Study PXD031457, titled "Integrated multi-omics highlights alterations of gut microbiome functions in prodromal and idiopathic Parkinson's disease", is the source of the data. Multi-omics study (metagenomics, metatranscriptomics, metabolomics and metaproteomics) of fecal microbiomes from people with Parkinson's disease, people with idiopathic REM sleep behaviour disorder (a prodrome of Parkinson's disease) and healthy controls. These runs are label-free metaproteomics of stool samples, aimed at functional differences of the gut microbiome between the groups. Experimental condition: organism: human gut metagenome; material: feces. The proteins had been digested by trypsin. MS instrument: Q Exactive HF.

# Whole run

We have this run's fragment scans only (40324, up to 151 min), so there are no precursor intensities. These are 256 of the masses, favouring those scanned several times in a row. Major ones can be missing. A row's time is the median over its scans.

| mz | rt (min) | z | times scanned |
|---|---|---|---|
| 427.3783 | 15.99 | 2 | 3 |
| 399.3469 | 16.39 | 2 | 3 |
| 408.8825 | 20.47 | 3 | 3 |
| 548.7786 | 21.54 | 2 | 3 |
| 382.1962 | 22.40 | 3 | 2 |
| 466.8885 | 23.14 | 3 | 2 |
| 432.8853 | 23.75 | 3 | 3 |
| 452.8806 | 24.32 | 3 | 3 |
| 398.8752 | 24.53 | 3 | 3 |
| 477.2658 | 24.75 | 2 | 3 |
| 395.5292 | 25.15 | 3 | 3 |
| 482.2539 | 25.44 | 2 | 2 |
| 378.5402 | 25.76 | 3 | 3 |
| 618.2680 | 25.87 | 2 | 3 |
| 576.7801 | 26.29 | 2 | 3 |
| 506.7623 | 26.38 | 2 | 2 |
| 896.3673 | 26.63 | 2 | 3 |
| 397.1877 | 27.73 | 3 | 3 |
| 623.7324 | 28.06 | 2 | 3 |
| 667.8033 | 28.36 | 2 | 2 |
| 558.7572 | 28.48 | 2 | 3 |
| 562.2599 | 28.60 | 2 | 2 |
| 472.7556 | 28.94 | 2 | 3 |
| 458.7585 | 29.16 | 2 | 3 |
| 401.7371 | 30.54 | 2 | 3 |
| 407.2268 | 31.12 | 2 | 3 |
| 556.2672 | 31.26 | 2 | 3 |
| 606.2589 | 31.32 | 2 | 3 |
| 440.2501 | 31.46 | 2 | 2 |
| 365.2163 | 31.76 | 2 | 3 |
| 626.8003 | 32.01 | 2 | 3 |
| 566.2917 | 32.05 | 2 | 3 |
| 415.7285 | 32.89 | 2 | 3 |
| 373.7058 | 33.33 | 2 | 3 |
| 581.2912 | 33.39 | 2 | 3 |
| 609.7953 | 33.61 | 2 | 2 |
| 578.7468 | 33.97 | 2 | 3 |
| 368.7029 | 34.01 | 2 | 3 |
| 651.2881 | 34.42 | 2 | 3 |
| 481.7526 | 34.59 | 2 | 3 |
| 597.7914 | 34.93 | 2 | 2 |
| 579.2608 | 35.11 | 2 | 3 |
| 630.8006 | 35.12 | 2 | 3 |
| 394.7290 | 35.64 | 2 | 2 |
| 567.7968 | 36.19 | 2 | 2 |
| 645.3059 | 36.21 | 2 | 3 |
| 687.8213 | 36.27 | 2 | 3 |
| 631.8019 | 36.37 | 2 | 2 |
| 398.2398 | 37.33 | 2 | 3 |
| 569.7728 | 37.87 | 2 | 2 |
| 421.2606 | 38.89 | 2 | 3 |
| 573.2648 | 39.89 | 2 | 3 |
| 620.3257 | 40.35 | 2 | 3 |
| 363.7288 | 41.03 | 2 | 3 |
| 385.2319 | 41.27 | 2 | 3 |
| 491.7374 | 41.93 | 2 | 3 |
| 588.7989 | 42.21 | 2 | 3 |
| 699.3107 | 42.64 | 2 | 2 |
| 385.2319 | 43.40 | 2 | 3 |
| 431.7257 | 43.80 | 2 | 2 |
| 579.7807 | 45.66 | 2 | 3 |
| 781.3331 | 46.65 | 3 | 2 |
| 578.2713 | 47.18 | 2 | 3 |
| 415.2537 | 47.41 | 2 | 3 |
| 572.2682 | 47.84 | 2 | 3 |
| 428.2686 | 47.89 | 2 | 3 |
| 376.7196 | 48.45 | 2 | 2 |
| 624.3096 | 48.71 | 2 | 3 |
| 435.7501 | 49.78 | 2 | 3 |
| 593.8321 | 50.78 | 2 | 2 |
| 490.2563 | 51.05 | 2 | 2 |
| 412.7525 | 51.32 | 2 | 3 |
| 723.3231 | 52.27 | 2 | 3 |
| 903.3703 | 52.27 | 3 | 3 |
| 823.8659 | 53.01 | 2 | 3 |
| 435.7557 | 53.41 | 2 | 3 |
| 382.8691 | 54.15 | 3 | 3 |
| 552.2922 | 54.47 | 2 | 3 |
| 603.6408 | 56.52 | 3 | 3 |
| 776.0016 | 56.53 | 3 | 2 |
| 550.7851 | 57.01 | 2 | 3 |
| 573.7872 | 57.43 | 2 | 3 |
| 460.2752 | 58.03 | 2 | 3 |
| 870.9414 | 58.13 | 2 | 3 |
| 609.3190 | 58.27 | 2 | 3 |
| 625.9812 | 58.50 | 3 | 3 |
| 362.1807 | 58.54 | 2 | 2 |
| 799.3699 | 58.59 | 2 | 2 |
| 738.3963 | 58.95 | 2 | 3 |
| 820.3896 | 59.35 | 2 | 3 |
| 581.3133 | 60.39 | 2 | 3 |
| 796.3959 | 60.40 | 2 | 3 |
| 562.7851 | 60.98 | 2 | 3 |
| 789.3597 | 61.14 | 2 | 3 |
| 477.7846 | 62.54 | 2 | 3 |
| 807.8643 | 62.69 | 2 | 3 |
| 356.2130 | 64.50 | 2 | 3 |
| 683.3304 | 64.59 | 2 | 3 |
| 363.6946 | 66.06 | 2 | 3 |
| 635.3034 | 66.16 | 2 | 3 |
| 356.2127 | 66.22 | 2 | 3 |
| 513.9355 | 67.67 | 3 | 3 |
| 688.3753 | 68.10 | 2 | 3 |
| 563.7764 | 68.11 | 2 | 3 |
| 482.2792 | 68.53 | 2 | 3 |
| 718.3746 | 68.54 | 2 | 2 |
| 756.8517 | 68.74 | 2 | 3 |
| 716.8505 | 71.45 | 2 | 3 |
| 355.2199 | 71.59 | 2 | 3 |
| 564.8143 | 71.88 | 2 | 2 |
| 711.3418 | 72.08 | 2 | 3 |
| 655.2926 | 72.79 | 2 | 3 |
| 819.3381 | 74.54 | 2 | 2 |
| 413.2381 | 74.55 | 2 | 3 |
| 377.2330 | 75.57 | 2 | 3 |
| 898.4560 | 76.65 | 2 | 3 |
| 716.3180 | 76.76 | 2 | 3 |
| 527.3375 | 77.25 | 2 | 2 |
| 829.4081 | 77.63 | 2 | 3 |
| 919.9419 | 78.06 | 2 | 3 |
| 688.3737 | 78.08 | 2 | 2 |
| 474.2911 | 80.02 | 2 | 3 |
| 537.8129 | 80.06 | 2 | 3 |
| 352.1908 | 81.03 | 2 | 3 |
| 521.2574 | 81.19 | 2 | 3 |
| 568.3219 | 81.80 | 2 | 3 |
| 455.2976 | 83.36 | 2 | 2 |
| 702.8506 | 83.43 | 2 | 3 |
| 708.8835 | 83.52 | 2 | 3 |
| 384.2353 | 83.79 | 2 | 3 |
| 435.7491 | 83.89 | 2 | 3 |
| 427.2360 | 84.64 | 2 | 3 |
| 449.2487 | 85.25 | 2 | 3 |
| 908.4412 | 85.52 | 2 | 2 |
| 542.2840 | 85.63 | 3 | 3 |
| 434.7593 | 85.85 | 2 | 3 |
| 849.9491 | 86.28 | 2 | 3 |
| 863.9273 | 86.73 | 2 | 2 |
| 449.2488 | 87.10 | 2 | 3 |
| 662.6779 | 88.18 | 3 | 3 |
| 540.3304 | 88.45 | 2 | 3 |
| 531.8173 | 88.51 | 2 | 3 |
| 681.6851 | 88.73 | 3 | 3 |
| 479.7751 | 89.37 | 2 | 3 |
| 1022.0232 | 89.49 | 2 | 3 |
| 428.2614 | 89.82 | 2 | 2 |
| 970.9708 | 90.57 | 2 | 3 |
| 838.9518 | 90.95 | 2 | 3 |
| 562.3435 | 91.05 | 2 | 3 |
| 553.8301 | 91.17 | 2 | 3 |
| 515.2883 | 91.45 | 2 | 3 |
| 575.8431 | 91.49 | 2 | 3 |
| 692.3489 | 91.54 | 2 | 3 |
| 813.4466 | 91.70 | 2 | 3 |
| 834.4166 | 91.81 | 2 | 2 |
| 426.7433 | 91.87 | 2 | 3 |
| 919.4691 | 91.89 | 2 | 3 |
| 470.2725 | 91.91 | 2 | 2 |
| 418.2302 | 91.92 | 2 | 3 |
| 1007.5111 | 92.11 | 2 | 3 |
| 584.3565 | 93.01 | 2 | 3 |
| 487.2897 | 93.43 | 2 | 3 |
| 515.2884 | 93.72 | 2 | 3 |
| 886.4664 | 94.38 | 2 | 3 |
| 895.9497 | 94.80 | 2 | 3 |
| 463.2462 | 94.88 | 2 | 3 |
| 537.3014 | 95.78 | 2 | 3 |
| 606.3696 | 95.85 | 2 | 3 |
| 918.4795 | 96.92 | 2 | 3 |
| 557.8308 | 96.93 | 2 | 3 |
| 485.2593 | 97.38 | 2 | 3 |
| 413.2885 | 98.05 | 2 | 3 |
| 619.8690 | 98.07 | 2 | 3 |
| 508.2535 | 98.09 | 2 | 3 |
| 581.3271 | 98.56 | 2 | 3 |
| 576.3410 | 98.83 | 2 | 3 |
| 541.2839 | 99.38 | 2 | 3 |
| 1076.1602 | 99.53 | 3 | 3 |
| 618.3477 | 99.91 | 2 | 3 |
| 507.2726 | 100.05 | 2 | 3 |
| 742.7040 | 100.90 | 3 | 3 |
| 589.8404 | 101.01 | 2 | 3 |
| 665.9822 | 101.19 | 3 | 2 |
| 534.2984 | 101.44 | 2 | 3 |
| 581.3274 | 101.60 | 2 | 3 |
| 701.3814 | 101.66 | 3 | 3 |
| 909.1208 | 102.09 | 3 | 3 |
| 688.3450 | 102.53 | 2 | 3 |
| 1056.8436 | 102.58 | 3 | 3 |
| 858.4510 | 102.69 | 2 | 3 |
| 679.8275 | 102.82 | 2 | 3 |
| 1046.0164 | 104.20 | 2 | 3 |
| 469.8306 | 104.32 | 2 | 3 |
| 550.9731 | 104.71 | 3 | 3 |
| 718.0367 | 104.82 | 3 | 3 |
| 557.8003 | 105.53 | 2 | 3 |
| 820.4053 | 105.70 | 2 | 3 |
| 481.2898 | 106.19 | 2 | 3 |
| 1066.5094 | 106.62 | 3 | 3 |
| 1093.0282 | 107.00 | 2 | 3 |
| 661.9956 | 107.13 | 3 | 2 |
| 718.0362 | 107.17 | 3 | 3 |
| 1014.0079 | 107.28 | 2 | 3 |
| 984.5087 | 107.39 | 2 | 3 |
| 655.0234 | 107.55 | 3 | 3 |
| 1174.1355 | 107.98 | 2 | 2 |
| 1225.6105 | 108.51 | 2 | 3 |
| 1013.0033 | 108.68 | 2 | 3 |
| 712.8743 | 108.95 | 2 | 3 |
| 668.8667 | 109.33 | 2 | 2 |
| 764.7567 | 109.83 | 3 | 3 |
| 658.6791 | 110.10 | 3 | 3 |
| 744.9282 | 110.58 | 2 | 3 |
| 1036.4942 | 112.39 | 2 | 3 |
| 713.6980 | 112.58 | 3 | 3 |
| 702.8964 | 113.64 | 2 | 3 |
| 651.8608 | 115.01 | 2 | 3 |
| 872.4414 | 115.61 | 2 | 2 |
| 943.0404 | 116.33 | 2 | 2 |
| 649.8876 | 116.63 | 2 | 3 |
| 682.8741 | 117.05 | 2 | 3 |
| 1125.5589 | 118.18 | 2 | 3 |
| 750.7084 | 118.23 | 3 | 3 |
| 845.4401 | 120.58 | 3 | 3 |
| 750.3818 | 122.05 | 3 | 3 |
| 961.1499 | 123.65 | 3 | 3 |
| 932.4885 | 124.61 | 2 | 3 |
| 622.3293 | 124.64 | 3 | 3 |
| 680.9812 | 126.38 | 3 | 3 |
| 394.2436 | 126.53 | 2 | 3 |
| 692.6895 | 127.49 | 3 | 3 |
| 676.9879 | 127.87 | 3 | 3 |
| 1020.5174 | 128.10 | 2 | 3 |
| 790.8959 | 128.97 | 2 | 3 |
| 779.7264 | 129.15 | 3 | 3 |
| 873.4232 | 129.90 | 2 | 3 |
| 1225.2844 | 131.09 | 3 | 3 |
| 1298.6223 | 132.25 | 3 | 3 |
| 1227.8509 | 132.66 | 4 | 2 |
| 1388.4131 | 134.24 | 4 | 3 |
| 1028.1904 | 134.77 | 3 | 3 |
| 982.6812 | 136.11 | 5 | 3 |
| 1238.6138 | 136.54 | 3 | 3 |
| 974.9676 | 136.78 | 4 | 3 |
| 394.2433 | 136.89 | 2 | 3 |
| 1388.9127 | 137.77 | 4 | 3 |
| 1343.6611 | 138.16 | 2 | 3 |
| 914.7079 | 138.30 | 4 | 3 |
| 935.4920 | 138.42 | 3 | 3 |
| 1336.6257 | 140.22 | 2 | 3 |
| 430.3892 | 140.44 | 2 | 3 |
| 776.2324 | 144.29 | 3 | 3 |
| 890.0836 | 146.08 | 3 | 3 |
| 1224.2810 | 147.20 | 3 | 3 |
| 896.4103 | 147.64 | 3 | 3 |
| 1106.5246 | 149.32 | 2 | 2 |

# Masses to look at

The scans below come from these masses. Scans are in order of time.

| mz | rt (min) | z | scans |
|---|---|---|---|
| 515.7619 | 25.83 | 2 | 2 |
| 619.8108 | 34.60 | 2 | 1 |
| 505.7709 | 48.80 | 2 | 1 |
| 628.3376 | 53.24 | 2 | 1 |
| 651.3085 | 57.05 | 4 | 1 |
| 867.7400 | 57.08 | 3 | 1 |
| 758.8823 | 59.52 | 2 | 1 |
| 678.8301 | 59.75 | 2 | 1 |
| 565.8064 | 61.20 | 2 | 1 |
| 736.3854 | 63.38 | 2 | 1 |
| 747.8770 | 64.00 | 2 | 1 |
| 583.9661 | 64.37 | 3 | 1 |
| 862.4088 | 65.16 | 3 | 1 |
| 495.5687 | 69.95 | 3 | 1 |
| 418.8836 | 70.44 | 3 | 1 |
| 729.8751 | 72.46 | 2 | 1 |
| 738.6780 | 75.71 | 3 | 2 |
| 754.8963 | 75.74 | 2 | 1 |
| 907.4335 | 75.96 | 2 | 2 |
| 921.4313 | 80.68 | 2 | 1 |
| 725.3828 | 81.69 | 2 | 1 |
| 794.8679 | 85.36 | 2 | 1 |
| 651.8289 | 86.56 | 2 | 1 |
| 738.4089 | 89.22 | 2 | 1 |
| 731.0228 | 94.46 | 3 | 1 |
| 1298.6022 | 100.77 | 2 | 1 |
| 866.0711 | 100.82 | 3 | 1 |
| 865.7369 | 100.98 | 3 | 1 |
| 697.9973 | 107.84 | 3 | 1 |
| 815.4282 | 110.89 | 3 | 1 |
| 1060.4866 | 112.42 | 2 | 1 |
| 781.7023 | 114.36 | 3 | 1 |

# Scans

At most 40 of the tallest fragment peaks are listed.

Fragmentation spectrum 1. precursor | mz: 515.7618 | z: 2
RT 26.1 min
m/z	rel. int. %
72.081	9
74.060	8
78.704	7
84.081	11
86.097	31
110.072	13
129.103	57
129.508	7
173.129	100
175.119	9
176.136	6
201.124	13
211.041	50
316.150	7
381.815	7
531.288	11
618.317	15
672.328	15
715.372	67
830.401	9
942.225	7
Assignments:
mz,ion
175.119,y1 +R
715.372,y6
830.401,y7 +D
201.124,b2 +IS
316.150,b3 +D
173.129,a2
86.097,imm. L/I
Candidates, best first: {"ISDENLSPR": 0.85, "anything else": 0.15}

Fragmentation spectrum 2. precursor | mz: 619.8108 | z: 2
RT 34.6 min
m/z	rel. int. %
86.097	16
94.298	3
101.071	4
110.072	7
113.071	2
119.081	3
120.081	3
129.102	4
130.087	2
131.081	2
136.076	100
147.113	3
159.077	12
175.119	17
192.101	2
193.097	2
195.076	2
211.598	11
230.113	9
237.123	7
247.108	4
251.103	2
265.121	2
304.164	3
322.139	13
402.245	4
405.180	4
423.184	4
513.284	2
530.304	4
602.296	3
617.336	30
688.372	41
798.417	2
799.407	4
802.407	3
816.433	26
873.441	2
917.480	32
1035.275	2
Assignments:
mz,ion
175.119,y1 +R
402.245,y3 +NI
530.304,y4 +Q
617.336,y5 +S
688.372,y6 +A
816.433,y7 +Q
917.480,y8 +T
159.077,b2 +TG
322.139,b3 +Y
423.184,b4 +T
798.417,y7-H2O
799.407,y7-NH3
405.180,b4-H2O
131.081,a2
230.113,internal-TQ
237.123,internal-YT-CO
247.108,internal-YT-H2O
265.121,internal-YT
86.097,imm. L/I
101.071,imm. Q
136.076,imm. Y
Candidates, best first: {"TGYTQASQNIR": 0.99}

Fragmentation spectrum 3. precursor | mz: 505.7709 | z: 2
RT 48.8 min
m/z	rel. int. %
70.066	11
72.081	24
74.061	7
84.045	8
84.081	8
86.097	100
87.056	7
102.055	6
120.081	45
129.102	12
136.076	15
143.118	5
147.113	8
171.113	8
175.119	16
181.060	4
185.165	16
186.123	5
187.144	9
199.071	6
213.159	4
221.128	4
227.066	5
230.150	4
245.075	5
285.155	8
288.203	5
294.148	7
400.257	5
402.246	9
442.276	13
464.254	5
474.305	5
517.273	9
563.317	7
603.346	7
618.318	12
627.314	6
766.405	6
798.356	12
Assignments:
mz,ion
147.113,y1 +K
294.148,y2 +M(+15.99)
464.254,y4 +GI
627.314,y5 +Y
171.113,b2 +IG
285.155,b3 +N
129.102,y1-H2O
230.150,y2-CH4SO
400.257,y4-CH4SO
563.317,y5-CH4SO
143.118,a2
72.081,imm. V
84.081,imm. K-NH3
86.097,imm. L/I
87.056,imm. N
136.076,imm. Y
Candidates, best first: {"IGNVYGIM(+15.99)K": 0.99}

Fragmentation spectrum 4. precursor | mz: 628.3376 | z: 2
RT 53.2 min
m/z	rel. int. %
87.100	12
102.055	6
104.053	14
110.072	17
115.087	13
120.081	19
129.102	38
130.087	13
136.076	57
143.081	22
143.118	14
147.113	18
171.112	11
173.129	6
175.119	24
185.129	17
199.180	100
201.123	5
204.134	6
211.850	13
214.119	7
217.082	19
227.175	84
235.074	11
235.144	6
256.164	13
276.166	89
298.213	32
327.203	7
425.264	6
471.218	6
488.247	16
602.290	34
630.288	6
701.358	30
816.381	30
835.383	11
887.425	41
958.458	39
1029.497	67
Assignments:
mz,ion
175.119,y1 +R
276.166,y2 +T
488.247,y4 +PD
602.290,y5 +N
701.358,y6 +V
816.381,y7 +D
887.425,y8 +A
958.458,y9 +A
1029.497,y10 +A
227.175,b2 +IL
298.213,b3 +A
471.218,y4-NH3
199.180,a2
115.087,internal-AA-CO
143.081,internal-AA
185.129,internal-LA
214.119,internal-VN
217.082,internal-DT
256.164,internal-LAA
327.203,internal-LAAA
Candidates, best first: {"ILAAADVNPDTR": 0.99}

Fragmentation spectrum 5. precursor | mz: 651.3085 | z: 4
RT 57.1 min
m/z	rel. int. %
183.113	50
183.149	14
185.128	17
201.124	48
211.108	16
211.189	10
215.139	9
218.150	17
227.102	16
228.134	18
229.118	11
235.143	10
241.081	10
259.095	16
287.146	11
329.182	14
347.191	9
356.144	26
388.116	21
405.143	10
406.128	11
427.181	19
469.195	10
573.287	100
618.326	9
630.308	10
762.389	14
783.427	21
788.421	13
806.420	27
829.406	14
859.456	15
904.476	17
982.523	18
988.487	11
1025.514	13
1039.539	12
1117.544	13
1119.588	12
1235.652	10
Assignments:
mz,ion
218.150,y2 +AK
347.191,y3 +E
573.287,y5 +PE
287.146,y5++
783.427,y7 +PI
982.523,y10 +GAA
1119.588,y11 +H
806.420,y16++
904.476,y18++ +PV
229.118,b2 +EV
329.182,y3-H2O
762.389,y15-NH3++
211.108,b2-H2O
469.195,b4-H2O
201.124,a2
227.102,internal-PE
241.081,internal-EE-H2O
259.095,internal-EE
356.144,internal-PEE
388.116,internal-EEM(+15.99)-H2O
406.128,internal-EEM(+15.99)
427.181,internal-PEEA
Candidates, best first: {"EVEEM(+15.99)C(+57.02)PVAQGVHHGAAPIPEEAK as its M+1 isotope": 0.90}

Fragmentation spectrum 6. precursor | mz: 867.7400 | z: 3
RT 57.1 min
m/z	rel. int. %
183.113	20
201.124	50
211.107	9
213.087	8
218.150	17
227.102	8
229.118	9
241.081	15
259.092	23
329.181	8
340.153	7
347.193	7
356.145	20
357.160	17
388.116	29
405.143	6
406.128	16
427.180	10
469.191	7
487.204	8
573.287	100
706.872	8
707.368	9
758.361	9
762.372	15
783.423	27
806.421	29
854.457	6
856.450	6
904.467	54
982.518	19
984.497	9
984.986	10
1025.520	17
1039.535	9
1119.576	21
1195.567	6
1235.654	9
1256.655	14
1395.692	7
Assignments:
mz,ion
218.150,y2 +AK
347.193,y3 +E
573.287,y5 +PE
783.423,y7 +PI
854.457,y8 +A
982.518,y10 +GA
1119.576,y11 +H
1256.655,y12 +H
706.872,y14++ +GV
806.421,y16++ +AQ
904.467,y18++ +PV
984.497,y19++ +C(+57.02)
229.118,b2 +EV
487.204,b4 +EE
329.181,y3-H2O
1395.692,y14-NH3
762.372,y15-NH3++
211.107,b2-H2O
340.153,b3-H2O
469.191,b4-H2O
201.124,a2
227.102,internal-PE
241.081,internal-EE-H2O
259.092,internal-EE
356.145,internal-PEE
357.160,internal-C(+57.02)PV
388.116,internal-EEM(+15.99)-H2O
406.128,internal-EEM(+15.99)
427.180,internal-PEEA
707.368,y14++ isotope
984.986,y19++ isotope
Candidates, best first: {"EVEEM(+15.99)C(+57.02)PVAQGVHHGAAPIPEEAK": 0.99}

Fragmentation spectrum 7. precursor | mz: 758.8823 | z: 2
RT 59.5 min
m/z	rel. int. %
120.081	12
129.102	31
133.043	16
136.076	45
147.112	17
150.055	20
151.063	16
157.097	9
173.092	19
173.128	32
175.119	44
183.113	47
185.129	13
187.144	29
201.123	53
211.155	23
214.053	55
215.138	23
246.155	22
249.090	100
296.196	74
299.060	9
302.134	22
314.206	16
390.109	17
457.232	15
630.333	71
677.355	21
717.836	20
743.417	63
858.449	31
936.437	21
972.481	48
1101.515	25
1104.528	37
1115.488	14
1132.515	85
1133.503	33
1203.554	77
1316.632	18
Assignments:
mz,ion
175.119,y1 +R
246.155,y2 +A
630.333,y6
743.417,y7 +L
858.449,y8 +D
972.481,y9 +N
1132.515,y10 +C(+57.02)
1203.554,y11 +A
1316.632,y12 +L
201.123,b2 +VT
314.206,b3 +L
1115.488,y10-NH3
183.113,b2-H2O
296.196,b3-H2O
173.128,a2
185.129,internal-LA
187.144,internal-TL-CO
215.138,internal-TL
390.109,internal-C(+57.02)ND
133.043,imm. C(cam)
1133.503,y10 isotope
Candidates, best first: {"VTLAC(+57.02)NDLGNNVAR": 0.99}

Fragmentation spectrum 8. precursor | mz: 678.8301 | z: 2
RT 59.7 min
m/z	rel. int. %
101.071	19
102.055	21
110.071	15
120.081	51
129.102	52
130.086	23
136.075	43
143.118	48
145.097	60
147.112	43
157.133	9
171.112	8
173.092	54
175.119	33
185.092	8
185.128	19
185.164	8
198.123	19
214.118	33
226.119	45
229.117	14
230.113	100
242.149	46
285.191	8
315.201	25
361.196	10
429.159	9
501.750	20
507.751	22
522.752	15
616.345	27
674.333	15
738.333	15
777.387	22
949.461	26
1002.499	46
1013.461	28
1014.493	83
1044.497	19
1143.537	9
Assignments:
mz,ion
147.112,y1 +K
738.333,y6
1013.461,y8 +FQ
173.092,b2 +TA
230.113,b3 +G
129.102,y1-H2O
130.086,y1-NH3
674.333,y6-CH4SO
949.461,y8-CH4SO
145.097,a2
242.149,internal-AGI
101.071,imm. Q
102.055,imm. E
120.081,imm. F
Candidates, best first: {"TAGIFQTM(+15.99)DEVK as its M+1 isotope": 0.90}

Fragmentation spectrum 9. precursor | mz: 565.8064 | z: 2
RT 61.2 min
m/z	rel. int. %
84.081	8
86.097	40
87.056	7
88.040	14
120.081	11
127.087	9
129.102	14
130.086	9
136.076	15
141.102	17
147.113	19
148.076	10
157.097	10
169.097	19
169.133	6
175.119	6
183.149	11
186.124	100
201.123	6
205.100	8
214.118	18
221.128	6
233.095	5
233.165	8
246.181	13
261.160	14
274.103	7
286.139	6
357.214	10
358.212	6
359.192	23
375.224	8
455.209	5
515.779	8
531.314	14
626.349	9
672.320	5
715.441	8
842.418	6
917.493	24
Assignments:
mz,ion
147.113,y1 +K
246.181,y2 +V
375.224,y3 +E
531.314,y5 +GV
715.441,y7 +AL
917.493,y9 +SD
214.118,b2 +NV
129.102,y1-H2O
130.086,y1-NH3
357.214,y3-H2O
87.056,a1
186.124,a2
157.097,internal-GV
274.103,internal-SDA
286.139,internal-GVE
84.081,imm. K-NH3
86.097,imm. L/I
88.040,imm. D
Candidates, best first: {"NVSDALGVEVK": 0.99}

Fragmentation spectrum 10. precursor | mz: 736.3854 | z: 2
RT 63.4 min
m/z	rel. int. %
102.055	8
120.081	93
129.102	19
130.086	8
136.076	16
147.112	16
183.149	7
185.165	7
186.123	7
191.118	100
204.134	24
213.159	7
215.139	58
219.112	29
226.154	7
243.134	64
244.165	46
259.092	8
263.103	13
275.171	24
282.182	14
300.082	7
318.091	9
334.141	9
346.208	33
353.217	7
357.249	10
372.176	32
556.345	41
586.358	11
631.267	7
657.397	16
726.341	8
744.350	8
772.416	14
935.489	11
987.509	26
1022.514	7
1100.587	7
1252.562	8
Assignments:
mz,ion
147.112,y1 +K
244.165,y2 +P
357.249,y3 +L
586.358,y6 +SAA
987.509,y10
1100.587,y11 +L
243.134,b2 +LE
372.176,b3 +E
129.102,y1-H2O
130.086,y1-NH3
226.154,y2-H2O
215.139,a2
282.182,internal-ALP
353.217,internal-AALP
102.055,imm. E
Candidates, best first: {"LEELGSQESAALPK": 0.99}

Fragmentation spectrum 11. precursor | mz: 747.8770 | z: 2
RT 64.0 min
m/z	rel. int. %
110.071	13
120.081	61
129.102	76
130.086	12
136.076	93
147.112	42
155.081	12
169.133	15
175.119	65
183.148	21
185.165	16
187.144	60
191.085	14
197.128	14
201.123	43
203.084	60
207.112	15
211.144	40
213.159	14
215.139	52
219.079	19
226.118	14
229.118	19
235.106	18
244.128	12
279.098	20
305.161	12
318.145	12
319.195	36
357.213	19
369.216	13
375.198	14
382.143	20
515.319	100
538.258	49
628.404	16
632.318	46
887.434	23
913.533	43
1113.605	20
Assignments:
mz,ion
147.112,y1 +K
319.195,y3 +AT
515.319,y5 +PV
628.404,y6 +L
913.533,y9 +GEV
1113.605,y11 +AE
235.106,b2 +AY
382.143,b3 +M(+15.99)
129.102,y1-H2O
130.086,y1-NH3
318.145,b3-CH4SO
207.112,a2
369.216,internal-PVAT
136.076,imm. Y
Candidates, best first: {"AYM(+15.99)AEGEVLPVATK": 0.99}

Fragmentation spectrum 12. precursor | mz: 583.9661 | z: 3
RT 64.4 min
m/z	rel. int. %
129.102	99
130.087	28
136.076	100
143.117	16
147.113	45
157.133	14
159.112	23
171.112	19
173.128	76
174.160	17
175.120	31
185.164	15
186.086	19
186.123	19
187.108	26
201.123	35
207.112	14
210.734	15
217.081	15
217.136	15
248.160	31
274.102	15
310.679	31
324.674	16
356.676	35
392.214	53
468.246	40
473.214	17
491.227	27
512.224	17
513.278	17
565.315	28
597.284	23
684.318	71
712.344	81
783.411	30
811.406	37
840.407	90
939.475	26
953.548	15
Assignments:
mz,ion
147.113,y1 +K
248.160,y2 +T
468.246,y4 +GY
597.284,y5 +E
684.318,y6 +S
840.407,y8 +GV
939.475,y9 +V
201.123,b2 +SL
565.315,b5 +IHN
712.344,b6 +M(+15.99)
356.676,b6++
811.406,b7 +V
129.102,y1-H2O
130.087,y1-NH3
173.128,a2
783.411,a7
159.112,internal-VS-CO
187.108,internal-VS
217.081,internal-SE
274.102,internal-SEG
512.224,internal-IHNM(+15.99)
136.076,imm. Y
Candidates, best first: {"SLIHNM(+15.99)VVGVSEGYTK": 0.99}

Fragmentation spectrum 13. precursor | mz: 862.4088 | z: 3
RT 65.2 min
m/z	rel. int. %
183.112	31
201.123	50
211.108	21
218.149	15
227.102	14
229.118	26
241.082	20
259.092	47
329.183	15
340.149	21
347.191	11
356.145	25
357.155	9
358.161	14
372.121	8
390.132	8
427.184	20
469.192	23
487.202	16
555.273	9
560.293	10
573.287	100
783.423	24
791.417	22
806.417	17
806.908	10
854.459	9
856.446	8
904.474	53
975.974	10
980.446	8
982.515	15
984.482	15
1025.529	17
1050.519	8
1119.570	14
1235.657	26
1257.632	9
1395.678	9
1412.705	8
Relative to scan 6, this peptide measures about 15.99 Da lighter. Recurring here: that scan's y5, y7, y8, y10, y11, y16++, y18++ and y19++.
Assignments:
mz,ion
218.149,y2 +AK
347.191,y3 +E
573.287,y5 +PE
783.423,y7 +PI
854.459,y8 +A
982.515,y10 +GA
1119.570,y11 +H
560.293,y11++
806.417,y16++
904.474,y18++ +PV
984.482,y19++ +C(+57.02)
229.118,b2 +EV
358.161,b3 +E
487.202,b4 +E
329.183,y3-H2O
555.273,y5-H2O
975.974,y19-NH3++
211.108,b2-H2O
340.149,b3-H2O
469.192,b4-H2O
201.123,a2
227.102,internal-PE
241.082,internal-EE-H2O
259.092,internal-EE
356.145,internal-PEE
357.155,internal-C(+57.02)PV
372.121,internal-EEM-H2O
390.132,internal-EEM
427.184,internal-PEEA
806.908,y16++ isotope
Candidates, best first: {"EVEEMC(+57.02)PVAQGVHHGAAPIPEEAK": 0.99}

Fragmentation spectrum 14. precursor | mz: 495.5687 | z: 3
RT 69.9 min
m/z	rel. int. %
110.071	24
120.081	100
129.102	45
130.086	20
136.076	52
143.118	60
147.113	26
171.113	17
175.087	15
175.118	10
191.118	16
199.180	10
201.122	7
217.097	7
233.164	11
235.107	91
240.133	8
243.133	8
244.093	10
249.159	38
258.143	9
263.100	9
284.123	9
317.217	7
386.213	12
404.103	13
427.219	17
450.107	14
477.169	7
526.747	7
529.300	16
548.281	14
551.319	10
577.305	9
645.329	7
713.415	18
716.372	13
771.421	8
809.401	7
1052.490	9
Assignments:
mz,ion
147.113,y1 +K
551.319,y4 +FKE
1052.490,y8
526.747,y8++
263.100,b2 +DF
129.102,y1-H2O
130.086,y1-NH3
258.143,y2-H2O
235.107,a2
120.081,imm. F
Candidates, best first: {"DFGIQEDEFKEK": 0.90}

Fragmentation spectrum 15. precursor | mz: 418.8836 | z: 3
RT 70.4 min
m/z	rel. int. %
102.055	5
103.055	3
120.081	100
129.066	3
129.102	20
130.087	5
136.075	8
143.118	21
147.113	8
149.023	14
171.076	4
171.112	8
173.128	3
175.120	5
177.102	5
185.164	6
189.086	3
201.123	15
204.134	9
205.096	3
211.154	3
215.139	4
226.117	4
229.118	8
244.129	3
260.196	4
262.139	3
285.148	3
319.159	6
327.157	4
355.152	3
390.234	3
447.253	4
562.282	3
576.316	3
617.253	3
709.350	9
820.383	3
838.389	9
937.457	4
Assignments:
mz,ion
147.113,y1 +K
204.134,y2 +G
319.159,y3 +N(+0.98)
447.253,y4 +K
562.282,y5 +D
709.350,y6 +F
838.389,y7 +E
937.457,y8 +V
205.096,b2 +FG
129.102,y1-H2O
130.087,y1-NH3
820.383,y7-H2O
177.102,a2
143.118,internal-GI-CO
171.112,internal-GI
201.123,internal-VE-CO
229.118,internal-VE
244.129,internal-DK
102.055,imm. E
120.081,imm. F
Candidates, best first: {"FGIVEFDKN(+0.98)GK": 0.99}

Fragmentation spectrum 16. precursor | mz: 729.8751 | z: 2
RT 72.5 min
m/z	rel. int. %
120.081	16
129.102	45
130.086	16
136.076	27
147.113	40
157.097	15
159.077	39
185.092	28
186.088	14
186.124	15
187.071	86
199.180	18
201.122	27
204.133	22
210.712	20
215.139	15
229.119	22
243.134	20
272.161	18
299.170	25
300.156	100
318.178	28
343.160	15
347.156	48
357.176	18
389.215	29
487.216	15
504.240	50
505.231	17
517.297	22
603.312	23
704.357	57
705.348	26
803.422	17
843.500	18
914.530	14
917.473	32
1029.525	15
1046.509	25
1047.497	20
Assignments:
mz,ion
147.113,y1 +K
204.133,y2 +G
318.178,y3 +N
389.215,y4 +A
504.240,y5 +D
603.312,y6 +V
704.357,y7 +T
803.422,y8 +V
917.473,y9 +N
1046.509,y10 +E
187.071,b2 +DA
300.156,b3 +L
129.102,y1-H2O
130.086,y1-NH3
186.124,y2-H2O
487.216,y5-NH3
159.077,a2
272.161,a3
186.088,internal-AN
201.122,internal-VT
215.139,internal-LE-CO
243.134,internal-LE
343.160,internal-ENV
357.176,internal-LEN
705.348,y7 isotope
1047.497,y10 isotope
Candidates, best first: {"DALLENVTVDANGK": 0.99}

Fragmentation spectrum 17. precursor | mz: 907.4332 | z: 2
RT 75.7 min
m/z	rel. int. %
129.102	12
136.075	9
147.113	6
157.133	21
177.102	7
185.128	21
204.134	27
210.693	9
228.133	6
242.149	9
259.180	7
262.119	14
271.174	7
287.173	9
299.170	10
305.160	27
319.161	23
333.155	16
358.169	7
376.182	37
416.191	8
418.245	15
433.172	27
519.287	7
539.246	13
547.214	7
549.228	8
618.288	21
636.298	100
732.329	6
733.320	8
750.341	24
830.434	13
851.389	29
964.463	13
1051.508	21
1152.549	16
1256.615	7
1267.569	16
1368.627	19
Assignments:
mz,ion
147.113,y1 +K
204.134,y2 +G
319.161,y3 +D
376.182,y4 +G
539.246,y5 +Y
636.298,y6 +P
750.341,y7 +N
851.389,y8 +T
964.463,y9 +L
1051.508,y10 +S
1152.549,y11 +T
1267.569,y12 +D
1368.627,y13 +T
185.128,b2 +IA
242.149,b3 +G
299.170,b4 +G
129.102,y1-H2O
358.169,y4-H2O
618.288,y6-H2O
732.329,y7-H2O
733.320,y7-NH3
157.133,a2
271.174,a4
262.119,internal-GGF
333.155,internal-AGGF
433.172,internal-PYGD
136.075,imm. Y
Candidates, best first: {"IAGGFTDTSLTNPYGDGK": 0.99}

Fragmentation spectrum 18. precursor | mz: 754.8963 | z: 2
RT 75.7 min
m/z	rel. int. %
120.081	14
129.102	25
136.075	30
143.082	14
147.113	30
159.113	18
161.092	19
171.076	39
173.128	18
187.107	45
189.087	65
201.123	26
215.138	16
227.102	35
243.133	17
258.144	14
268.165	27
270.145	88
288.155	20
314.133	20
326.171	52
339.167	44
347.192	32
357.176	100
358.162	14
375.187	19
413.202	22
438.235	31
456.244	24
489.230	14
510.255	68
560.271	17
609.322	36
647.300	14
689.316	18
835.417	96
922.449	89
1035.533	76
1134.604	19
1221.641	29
Assignments:
mz,ion
147.113,y1 +K
347.192,y3 +AE
510.255,y4 +Y
609.322,y5 +V
835.417,y7 +PE
922.449,y8 +S
1035.533,y9 +L
1134.604,y10 +V
1221.641,y11 +S
189.087,b2 +ST
288.155,b3 +V
375.187,b4 +S
129.102,y1-H2O
258.144,y2-H2O
171.076,b2-H2O
270.145,b3-H2O
357.176,b4-H2O
456.244,b5-H2O
161.092,a2
159.113,internal-VS-CO
173.128,internal-TV-CO
187.107,internal-VS
201.123,internal-TV
227.102,internal-PE
314.133,internal-SPE
326.171,internal-PEV
413.202,internal-SPEV
489.230,internal-PEVY
560.271,internal-PEVYA
689.316,internal-PEVYAE
136.075,imm. Y
Candidates, best first: {"STVSVLSPEVYAEK": 0.99}

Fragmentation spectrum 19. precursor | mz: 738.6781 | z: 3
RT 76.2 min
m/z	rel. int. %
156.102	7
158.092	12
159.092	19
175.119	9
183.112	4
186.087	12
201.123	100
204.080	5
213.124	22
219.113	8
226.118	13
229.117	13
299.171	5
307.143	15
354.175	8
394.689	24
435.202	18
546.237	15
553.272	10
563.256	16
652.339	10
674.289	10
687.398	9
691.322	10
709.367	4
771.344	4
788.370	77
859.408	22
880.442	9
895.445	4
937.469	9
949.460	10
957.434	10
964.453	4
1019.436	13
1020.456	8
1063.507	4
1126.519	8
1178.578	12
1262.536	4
Assignments: no assignments
Candidates, best first: unassigned

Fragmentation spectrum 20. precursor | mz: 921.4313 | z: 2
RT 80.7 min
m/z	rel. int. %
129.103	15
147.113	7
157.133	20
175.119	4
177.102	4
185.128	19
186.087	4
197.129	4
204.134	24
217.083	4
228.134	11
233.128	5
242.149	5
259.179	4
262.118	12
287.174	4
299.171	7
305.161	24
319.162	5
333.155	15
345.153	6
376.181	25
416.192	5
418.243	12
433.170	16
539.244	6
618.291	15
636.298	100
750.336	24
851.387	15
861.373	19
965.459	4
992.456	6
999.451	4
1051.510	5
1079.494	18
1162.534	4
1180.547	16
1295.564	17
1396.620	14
Against scan 17, the neutral mass is about 28.00 Da heavier. Recurring here: scan 17's y1, y2, y3, y4, y5, y6, y7 and y8. Shifted by that mass: that scan's y10 to 1079.494, y11 to 1180.547, y12 to 1295.564, y13 to 1396.620.
Assignments:
mz,ion
147.113,y1 +K
204.134,y2 +G
319.162,y3 +D
376.181,y4 +G
539.244,y5 +Y
636.298,y6 +P
750.336,y7 +N
851.387,y8 +T
1079.494,y10 +S(+27.99)L
1180.547,y11 +T
1295.564,y12 +D
1396.620,y13 +T
185.128,b2 +IA
242.149,b3 +G
299.171,b4 +G
129.103,y1-H2O
618.291,y6-H2O
1162.534,y11-H2O
157.133,a2
186.087,internal-AGG
217.083,internal-TD
262.118,internal-GGF
333.155,internal-AGGF
433.170,internal-PYGD
Candidates, best first: {"IAGGFTDTS(+27.99)LTNPYGDGK": 0.50, "IAGGFTDT(+27.99)SLTNPYGDGK": 0.25, "IAGGFTDTSLT(+27.99)NPYGDGK": 0.10, "anything else": 0.15}

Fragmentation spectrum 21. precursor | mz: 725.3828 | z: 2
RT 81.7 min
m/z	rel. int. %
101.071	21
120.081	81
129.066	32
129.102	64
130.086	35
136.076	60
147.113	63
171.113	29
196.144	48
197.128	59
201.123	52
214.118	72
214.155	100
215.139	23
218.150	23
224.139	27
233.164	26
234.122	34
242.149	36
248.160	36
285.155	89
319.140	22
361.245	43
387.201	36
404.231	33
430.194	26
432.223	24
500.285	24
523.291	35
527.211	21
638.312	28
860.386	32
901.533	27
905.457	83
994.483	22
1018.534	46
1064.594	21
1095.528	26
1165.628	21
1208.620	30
Assignments:
mz,ion
147.113,y1 +K
248.160,y2 +T
361.245,y3 +L
905.457,y8
1018.534,y9 +I
171.113,b2 +LG
285.155,b3 +N
432.223,b4 +F
129.102,y1-H2O
130.086,y1-NH3
387.201,y7-H2O++
404.231,a4
319.140,internal-GNF
120.081,imm. F
Candidates, best first: {"LGNFINDDTVLTK": 0.99}

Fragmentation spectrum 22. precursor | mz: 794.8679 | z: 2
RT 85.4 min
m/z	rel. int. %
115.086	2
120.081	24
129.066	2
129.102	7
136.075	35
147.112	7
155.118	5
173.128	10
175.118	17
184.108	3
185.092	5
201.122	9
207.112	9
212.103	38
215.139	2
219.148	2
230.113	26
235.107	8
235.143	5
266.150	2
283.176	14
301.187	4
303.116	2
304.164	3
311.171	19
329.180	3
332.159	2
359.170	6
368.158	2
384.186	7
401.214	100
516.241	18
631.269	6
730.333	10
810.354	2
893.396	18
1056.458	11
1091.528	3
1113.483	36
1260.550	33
Assignments:
mz,ion
175.118,y1 +R
304.164,y2 +E
401.214,y3 +P
516.241,y4 +D
631.269,y5 +D
730.333,y6 +V
893.396,y7 +Y
1056.458,y8 +Y
1113.483,y9 +G
1260.550,y10 +F
129.066,b2 +GA
230.113,b3 +T
329.180,b4 +V
384.186,y3-NH3
212.103,b3-H2O
311.171,b4-H2O
301.187,a4
173.128,internal-TV-CO
201.122,internal-TV
368.158,internal-FGY
120.081,imm. F
136.075,imm. Y
Candidates, best first: {"GATVFGYYVDDPER": 0.99}

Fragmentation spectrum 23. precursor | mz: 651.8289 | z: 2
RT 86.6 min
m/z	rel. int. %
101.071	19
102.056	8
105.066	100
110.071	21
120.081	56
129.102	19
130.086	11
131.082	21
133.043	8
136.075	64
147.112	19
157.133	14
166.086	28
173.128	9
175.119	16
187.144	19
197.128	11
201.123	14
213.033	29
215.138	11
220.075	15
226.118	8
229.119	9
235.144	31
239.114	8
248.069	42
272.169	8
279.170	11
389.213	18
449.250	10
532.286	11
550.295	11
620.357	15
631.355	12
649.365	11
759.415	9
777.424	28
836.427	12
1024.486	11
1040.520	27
Assignments:
mz,ion
175.119,y1 +R
620.357,y5
836.427,y7 +TD
1040.520,y9 +GF
235.144,a2
101.071,imm. Q
120.081,imm. F
136.075,imm. Y
Candidates, best first: {"VYGFTDFQVAR": 0.90}

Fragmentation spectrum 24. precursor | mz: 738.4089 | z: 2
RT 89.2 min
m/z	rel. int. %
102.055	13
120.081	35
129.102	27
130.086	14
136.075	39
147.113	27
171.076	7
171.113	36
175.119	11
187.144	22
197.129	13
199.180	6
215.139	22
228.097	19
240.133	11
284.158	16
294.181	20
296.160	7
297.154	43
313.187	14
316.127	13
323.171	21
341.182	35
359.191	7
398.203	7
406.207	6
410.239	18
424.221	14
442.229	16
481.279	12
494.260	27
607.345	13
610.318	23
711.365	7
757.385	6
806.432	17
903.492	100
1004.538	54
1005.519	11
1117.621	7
Assignments:
mz,ion
147.113,y1 +K
294.181,y2 +F
494.260,y4 +AE
607.345,y5 +L
806.432,y7 +AQ
903.492,y8 +P
1004.538,y9 +T
1117.621,y10 +L
171.113,b2 +LG
359.191,b4 +ST
129.102,y1-H2O
130.086,y1-NH3
240.133,b3-H2O
341.182,b4-H2O
187.144,internal-TL-CO
197.129,internal-TL-H2O
215.139,internal-TL
297.154,internal-PAQ
313.187,internal-AQL
398.203,internal-TPAQ
410.239,internal-PAQL
442.229,internal-QLAE
481.279,internal-PAQLA
610.318,internal-PAQLAE
102.055,imm. E
120.081,imm. F
Candidates, best first: {"LGSTLTPAQLAEFK": 0.99}

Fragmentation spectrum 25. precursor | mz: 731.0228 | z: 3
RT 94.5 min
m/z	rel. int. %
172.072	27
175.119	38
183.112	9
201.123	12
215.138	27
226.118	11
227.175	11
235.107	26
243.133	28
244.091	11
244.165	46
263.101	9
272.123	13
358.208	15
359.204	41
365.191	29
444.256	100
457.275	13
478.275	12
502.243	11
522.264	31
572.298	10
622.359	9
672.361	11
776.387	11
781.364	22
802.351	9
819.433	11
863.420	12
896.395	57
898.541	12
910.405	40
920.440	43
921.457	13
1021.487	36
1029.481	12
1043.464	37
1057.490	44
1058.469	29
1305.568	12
Assignments:
mz,ion
244.165,y2 +PK
358.208,y3 +N
457.275,y4 +V
572.298,y5 +D
776.387,y7 +GF
863.420,y8 +S
920.440,y9 +G
1021.487,y10 +T
365.191,b3 +VQH
478.275,b4 +L
910.405,b8
502.243,y10-H2O++
921.457,y9 isotope
Candidates, best first: {"VQHLMEDGFITGSGFDVNPK": 0.99}

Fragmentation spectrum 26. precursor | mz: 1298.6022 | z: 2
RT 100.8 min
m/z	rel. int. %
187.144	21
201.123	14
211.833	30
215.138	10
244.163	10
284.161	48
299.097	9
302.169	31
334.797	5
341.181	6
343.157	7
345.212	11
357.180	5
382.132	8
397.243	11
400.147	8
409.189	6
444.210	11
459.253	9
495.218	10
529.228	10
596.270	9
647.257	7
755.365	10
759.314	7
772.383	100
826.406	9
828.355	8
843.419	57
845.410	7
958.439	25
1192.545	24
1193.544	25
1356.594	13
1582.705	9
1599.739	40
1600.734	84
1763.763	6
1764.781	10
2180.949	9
Assignments:
mz,ion
244.163,y2 +PK
345.212,y3 +T
459.253,y4 +N
772.383,y7 +PSE
843.419,y8 +A
958.439,y9 +D
1192.545,y11 +SF
1599.739,y14 +PFY
201.123,b2 +TV
302.169,b3 +T
755.365,y7-NH3
1582.705,y14-NH3
284.161,b3-H2O
397.243,b4-H2O
187.144,internal-TI-CO
215.138,internal-TI
343.157,internal-IGGD
495.218,internal-PFYS
529.228,internal-PSENT
1193.544,y11 isotope
1600.734,y14 isotope
Candidates, best first: {"TVTIGGDSTYPFYSFDAPSENTPK as its M+2 isotope": 0.90}

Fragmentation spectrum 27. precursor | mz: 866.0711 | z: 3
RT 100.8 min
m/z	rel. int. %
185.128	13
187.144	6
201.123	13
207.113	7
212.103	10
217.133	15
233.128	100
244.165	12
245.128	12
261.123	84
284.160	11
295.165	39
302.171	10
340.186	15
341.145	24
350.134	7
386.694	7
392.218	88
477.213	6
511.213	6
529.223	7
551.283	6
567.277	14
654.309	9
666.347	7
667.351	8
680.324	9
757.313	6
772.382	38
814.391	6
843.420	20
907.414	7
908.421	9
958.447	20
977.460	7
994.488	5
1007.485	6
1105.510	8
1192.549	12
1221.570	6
Assignments:
mz,ion
244.165,y2 +PK
772.382,y7
386.694,y7++
843.420,y8 +A
958.447,y9 +D
1105.510,y10 +F
1192.549,y11 +S
201.123,b2 +TV
302.171,b3 +T
284.160,b3-H2O
814.391,b9-H2O
977.460,b10-H2O
1221.570,b12-H2O
350.134,internal-SFD
529.223,internal-PSENT
757.313,internal-PFYSFD
Candidates, best first: {"TVTIGGDSTYPFYSFDAPSENTPK as its M+2 isotope": 0.90}

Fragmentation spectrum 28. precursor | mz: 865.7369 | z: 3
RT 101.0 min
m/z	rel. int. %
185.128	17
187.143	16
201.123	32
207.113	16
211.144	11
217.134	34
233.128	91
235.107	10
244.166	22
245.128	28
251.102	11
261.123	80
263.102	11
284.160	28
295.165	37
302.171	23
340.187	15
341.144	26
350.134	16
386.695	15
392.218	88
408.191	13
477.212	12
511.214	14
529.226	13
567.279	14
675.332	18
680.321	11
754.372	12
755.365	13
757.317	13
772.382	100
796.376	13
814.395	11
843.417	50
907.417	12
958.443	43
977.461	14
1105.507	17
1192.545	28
Assignments:
mz,ion
244.166,y2 +PK
675.332,y6
772.382,y7 +P
386.695,y7++
843.417,y8 +A
958.443,y9 +D
1105.507,y10 +F
1192.545,y11 +S
201.123,b2 +TV
302.171,b3 +T
754.372,y7-H2O
755.365,y7-NH3
284.160,b3-H2O
814.395,b9-H2O
977.461,b10-H2O
207.113,internal-SF-CO
217.134,internal-PF-CO
233.128,internal-YP-CO
235.107,internal-SF
245.128,internal-PF
251.102,internal-YS
261.123,internal-YP
263.102,internal-FD
350.134,internal-SFD
408.191,internal-YPF
529.226,internal-PSENT
757.317,internal-PFYSFD
Candidates, best first: {"TVTIGGDSTYPFYSFDAPSENTPK as its M+1 isotope": 0.90}

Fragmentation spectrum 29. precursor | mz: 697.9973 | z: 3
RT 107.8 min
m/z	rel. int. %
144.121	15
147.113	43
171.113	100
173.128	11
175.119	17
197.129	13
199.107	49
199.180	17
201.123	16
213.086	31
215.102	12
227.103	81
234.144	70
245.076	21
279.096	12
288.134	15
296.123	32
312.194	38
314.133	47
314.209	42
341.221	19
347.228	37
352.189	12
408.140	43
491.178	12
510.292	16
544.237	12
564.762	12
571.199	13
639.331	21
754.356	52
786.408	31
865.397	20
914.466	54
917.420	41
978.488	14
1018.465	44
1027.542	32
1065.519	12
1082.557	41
Assignments:
mz,ion
147.113,y1 +K
234.144,y2 +S
347.228,y3 +I
510.292,y4 +Y
639.331,y5 +E
754.356,y6 +D
917.420,y7 +Y
1018.465,y8 +T
171.113,b2 +GI
564.762,y9-H2O++
296.123,internal-PES-H2O
314.133,internal-PES
408.140,internal-YDE
571.199,internal-YDEY
Candidates, best first: {"GIVDPESFTQTYDEYISK": 0.99}

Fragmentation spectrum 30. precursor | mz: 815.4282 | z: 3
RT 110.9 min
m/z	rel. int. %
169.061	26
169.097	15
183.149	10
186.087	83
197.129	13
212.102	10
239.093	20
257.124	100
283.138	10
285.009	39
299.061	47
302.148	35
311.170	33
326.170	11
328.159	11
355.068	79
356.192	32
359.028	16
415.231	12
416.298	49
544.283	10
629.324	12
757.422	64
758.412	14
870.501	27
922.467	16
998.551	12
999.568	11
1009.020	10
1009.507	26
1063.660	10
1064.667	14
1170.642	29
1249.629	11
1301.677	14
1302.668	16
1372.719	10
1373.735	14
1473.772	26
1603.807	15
Assignments:
mz,ion
416.298,y3 +IRK
757.422,y6 +PED
870.501,y7 +L
998.551,y8 +Q
1170.642,y10 +TA
1301.677,y11 +M
1372.719,y12 +A
1473.772,y13 +T
1009.020,y18++
186.087,b2 +AN
257.124,b3 +A
356.192,b4 +V
169.061,b2-NH3
169.097,internal-AP
302.148,internal-PGF
415.231,internal-PGFI
544.283,internal-PGFIE
999.568,y8 isotope
1009.507,y18++ isotope
1302.668,y11 isotope
1373.735,y12 isotope
Candidates, best first: {"ANAVAPGFIETAMTAQLPEDIRK as its M+1 isotope": 0.99}

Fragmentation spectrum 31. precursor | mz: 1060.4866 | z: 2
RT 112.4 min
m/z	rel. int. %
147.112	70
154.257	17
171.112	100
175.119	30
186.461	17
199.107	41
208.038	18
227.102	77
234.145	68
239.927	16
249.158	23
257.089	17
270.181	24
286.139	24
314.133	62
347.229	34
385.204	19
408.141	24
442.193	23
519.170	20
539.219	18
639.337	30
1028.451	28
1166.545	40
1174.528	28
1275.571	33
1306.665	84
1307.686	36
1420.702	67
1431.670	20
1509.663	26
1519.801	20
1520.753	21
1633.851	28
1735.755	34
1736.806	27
Relative to scan 29, this peptide measures about 27.99 Da heavier. Shared peaks include scan 29's b2, y1, y2, y3 and y5.
Assignments:
mz,ion
147.112,y1 +K
234.145,y2 +S
347.229,y3 +I
639.337,y5 +EY
1174.528,y9
1275.571,y10 +T
1509.663,y12 +SF
1735.755,y14 +PE
171.112,b2 +GI
270.181,b3 +V
385.204,b4 +D
1028.451,y8-H2O
314.133,internal-PES
408.141,internal-T(+27.99)YD
Candidates, best first: {"GIVDPESFTQT(+27.99)YDEYISK": 0.80, "anything else": 0.20}

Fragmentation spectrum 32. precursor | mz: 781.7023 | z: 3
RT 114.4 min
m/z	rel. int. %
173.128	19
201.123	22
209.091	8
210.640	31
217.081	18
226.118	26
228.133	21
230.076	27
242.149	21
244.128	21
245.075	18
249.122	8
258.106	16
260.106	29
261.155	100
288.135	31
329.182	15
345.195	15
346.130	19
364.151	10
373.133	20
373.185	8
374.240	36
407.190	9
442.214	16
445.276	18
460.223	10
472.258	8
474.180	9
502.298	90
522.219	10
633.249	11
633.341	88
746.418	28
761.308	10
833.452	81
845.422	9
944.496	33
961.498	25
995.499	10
Assignments:
mz,ion
261.155,y2 +NK
374.240,y3 +I
445.276,y4 +A
502.298,y5 +G
633.341,y6 +M
746.418,y7 +L
833.452,y8 +S
961.498,y9 +Q
407.190,b4
522.219,b5 +D
244.128,y2-NH3
944.496,y9-NH3
472.258,y9-H2O++
288.135,b3-H2O
633.249,b6-H2O
761.308,b7-H2O
173.128,internal-SL-CO
201.123,internal-SL
217.081,internal-TD
228.133,internal-LN
230.076,internal-ND
242.149,internal-QL
245.075,internal-DE
249.122,internal-FT
258.106,internal-EQ
260.106,internal-MGA
329.182,internal-QSL
364.151,internal-FTD
373.133,internal-DEQ
373.185,internal-LMGA
460.223,internal-QSLM
474.180,internal-TDEQ
Candidates, best first: {"ASFTDEQLNDNFQSLMGAINK": 0.99}

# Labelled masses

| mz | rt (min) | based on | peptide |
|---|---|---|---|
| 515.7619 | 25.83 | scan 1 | ISDENLSPR |
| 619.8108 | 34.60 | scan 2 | TGYTQASQNIR |
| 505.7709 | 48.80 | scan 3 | IGNVYGIM(+15.99)K |
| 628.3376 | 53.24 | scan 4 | ILAAADVNPDTR |
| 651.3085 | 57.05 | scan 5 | EVEEM(+15.99)C(+57.02)PVAQGVHHGAAPIPEEAK as its M+1 isotope |
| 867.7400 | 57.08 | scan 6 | EVEEM(+15.99)C(+57.02)PVAQGVHHGAAPIPEEAK |
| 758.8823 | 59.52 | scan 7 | VTLAC(+57.02)NDLGNNVAR |
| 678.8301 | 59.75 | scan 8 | TAGIFQTM(+15.99)DEVK as its M+1 isotope |
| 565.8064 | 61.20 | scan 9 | NVSDALGVEVK |
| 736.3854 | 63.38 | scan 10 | LEELGSQESAALPK |
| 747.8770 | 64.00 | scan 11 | AYM(+15.99)AEGEVLPVATK |
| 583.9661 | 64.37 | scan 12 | SLIHNM(+15.99)VVGVSEGYTK |
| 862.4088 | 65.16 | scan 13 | EVEEMC(+57.02)PVAQGVHHGAAPIPEEAK |
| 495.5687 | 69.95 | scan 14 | DFGIQEDEFKEK |
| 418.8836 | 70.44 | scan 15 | FGIVEFDKN(+0.98)GK |
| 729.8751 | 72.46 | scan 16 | DALLENVTVDANGK |
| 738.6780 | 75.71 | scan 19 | no label |
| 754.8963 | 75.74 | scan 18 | STVSVLSPEVYAEK |
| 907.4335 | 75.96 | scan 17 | IAGGFTDTSLTNPYGDGK |
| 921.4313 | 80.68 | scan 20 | IAGGFTDTS(+27.99)LTNPYGDGK (uncertain) |
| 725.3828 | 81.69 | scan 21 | LGNFINDDTVLTK |
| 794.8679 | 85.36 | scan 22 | GATVFGYYVDDPER |
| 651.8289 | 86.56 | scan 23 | VYGFTDFQVAR |
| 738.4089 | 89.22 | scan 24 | LGSTLTPAQLAEFK |
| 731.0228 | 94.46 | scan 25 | VQHLMEDGFITGSGFDVNPK |
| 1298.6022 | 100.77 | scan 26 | TVTIGGDSTYPFYSFDAPSENTPK as its M+2 isotope |
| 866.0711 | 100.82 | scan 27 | TVTIGGDSTYPFYSFDAPSENTPK as its M+2 isotope |
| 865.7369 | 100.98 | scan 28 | TVTIGGDSTYPFYSFDAPSENTPK as its M+1 isotope |
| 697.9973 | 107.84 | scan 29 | GIVDPESFTQTYDEYISK |
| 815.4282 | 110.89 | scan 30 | ANAVAPGFIETAMTAQLPEDIRK as its M+1 isotope |
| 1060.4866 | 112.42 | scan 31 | GIVDPESFTQT(+27.99)YDEYISK (uncertain) |
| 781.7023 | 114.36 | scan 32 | ASFTDEQLNDNFQSLMGAINK |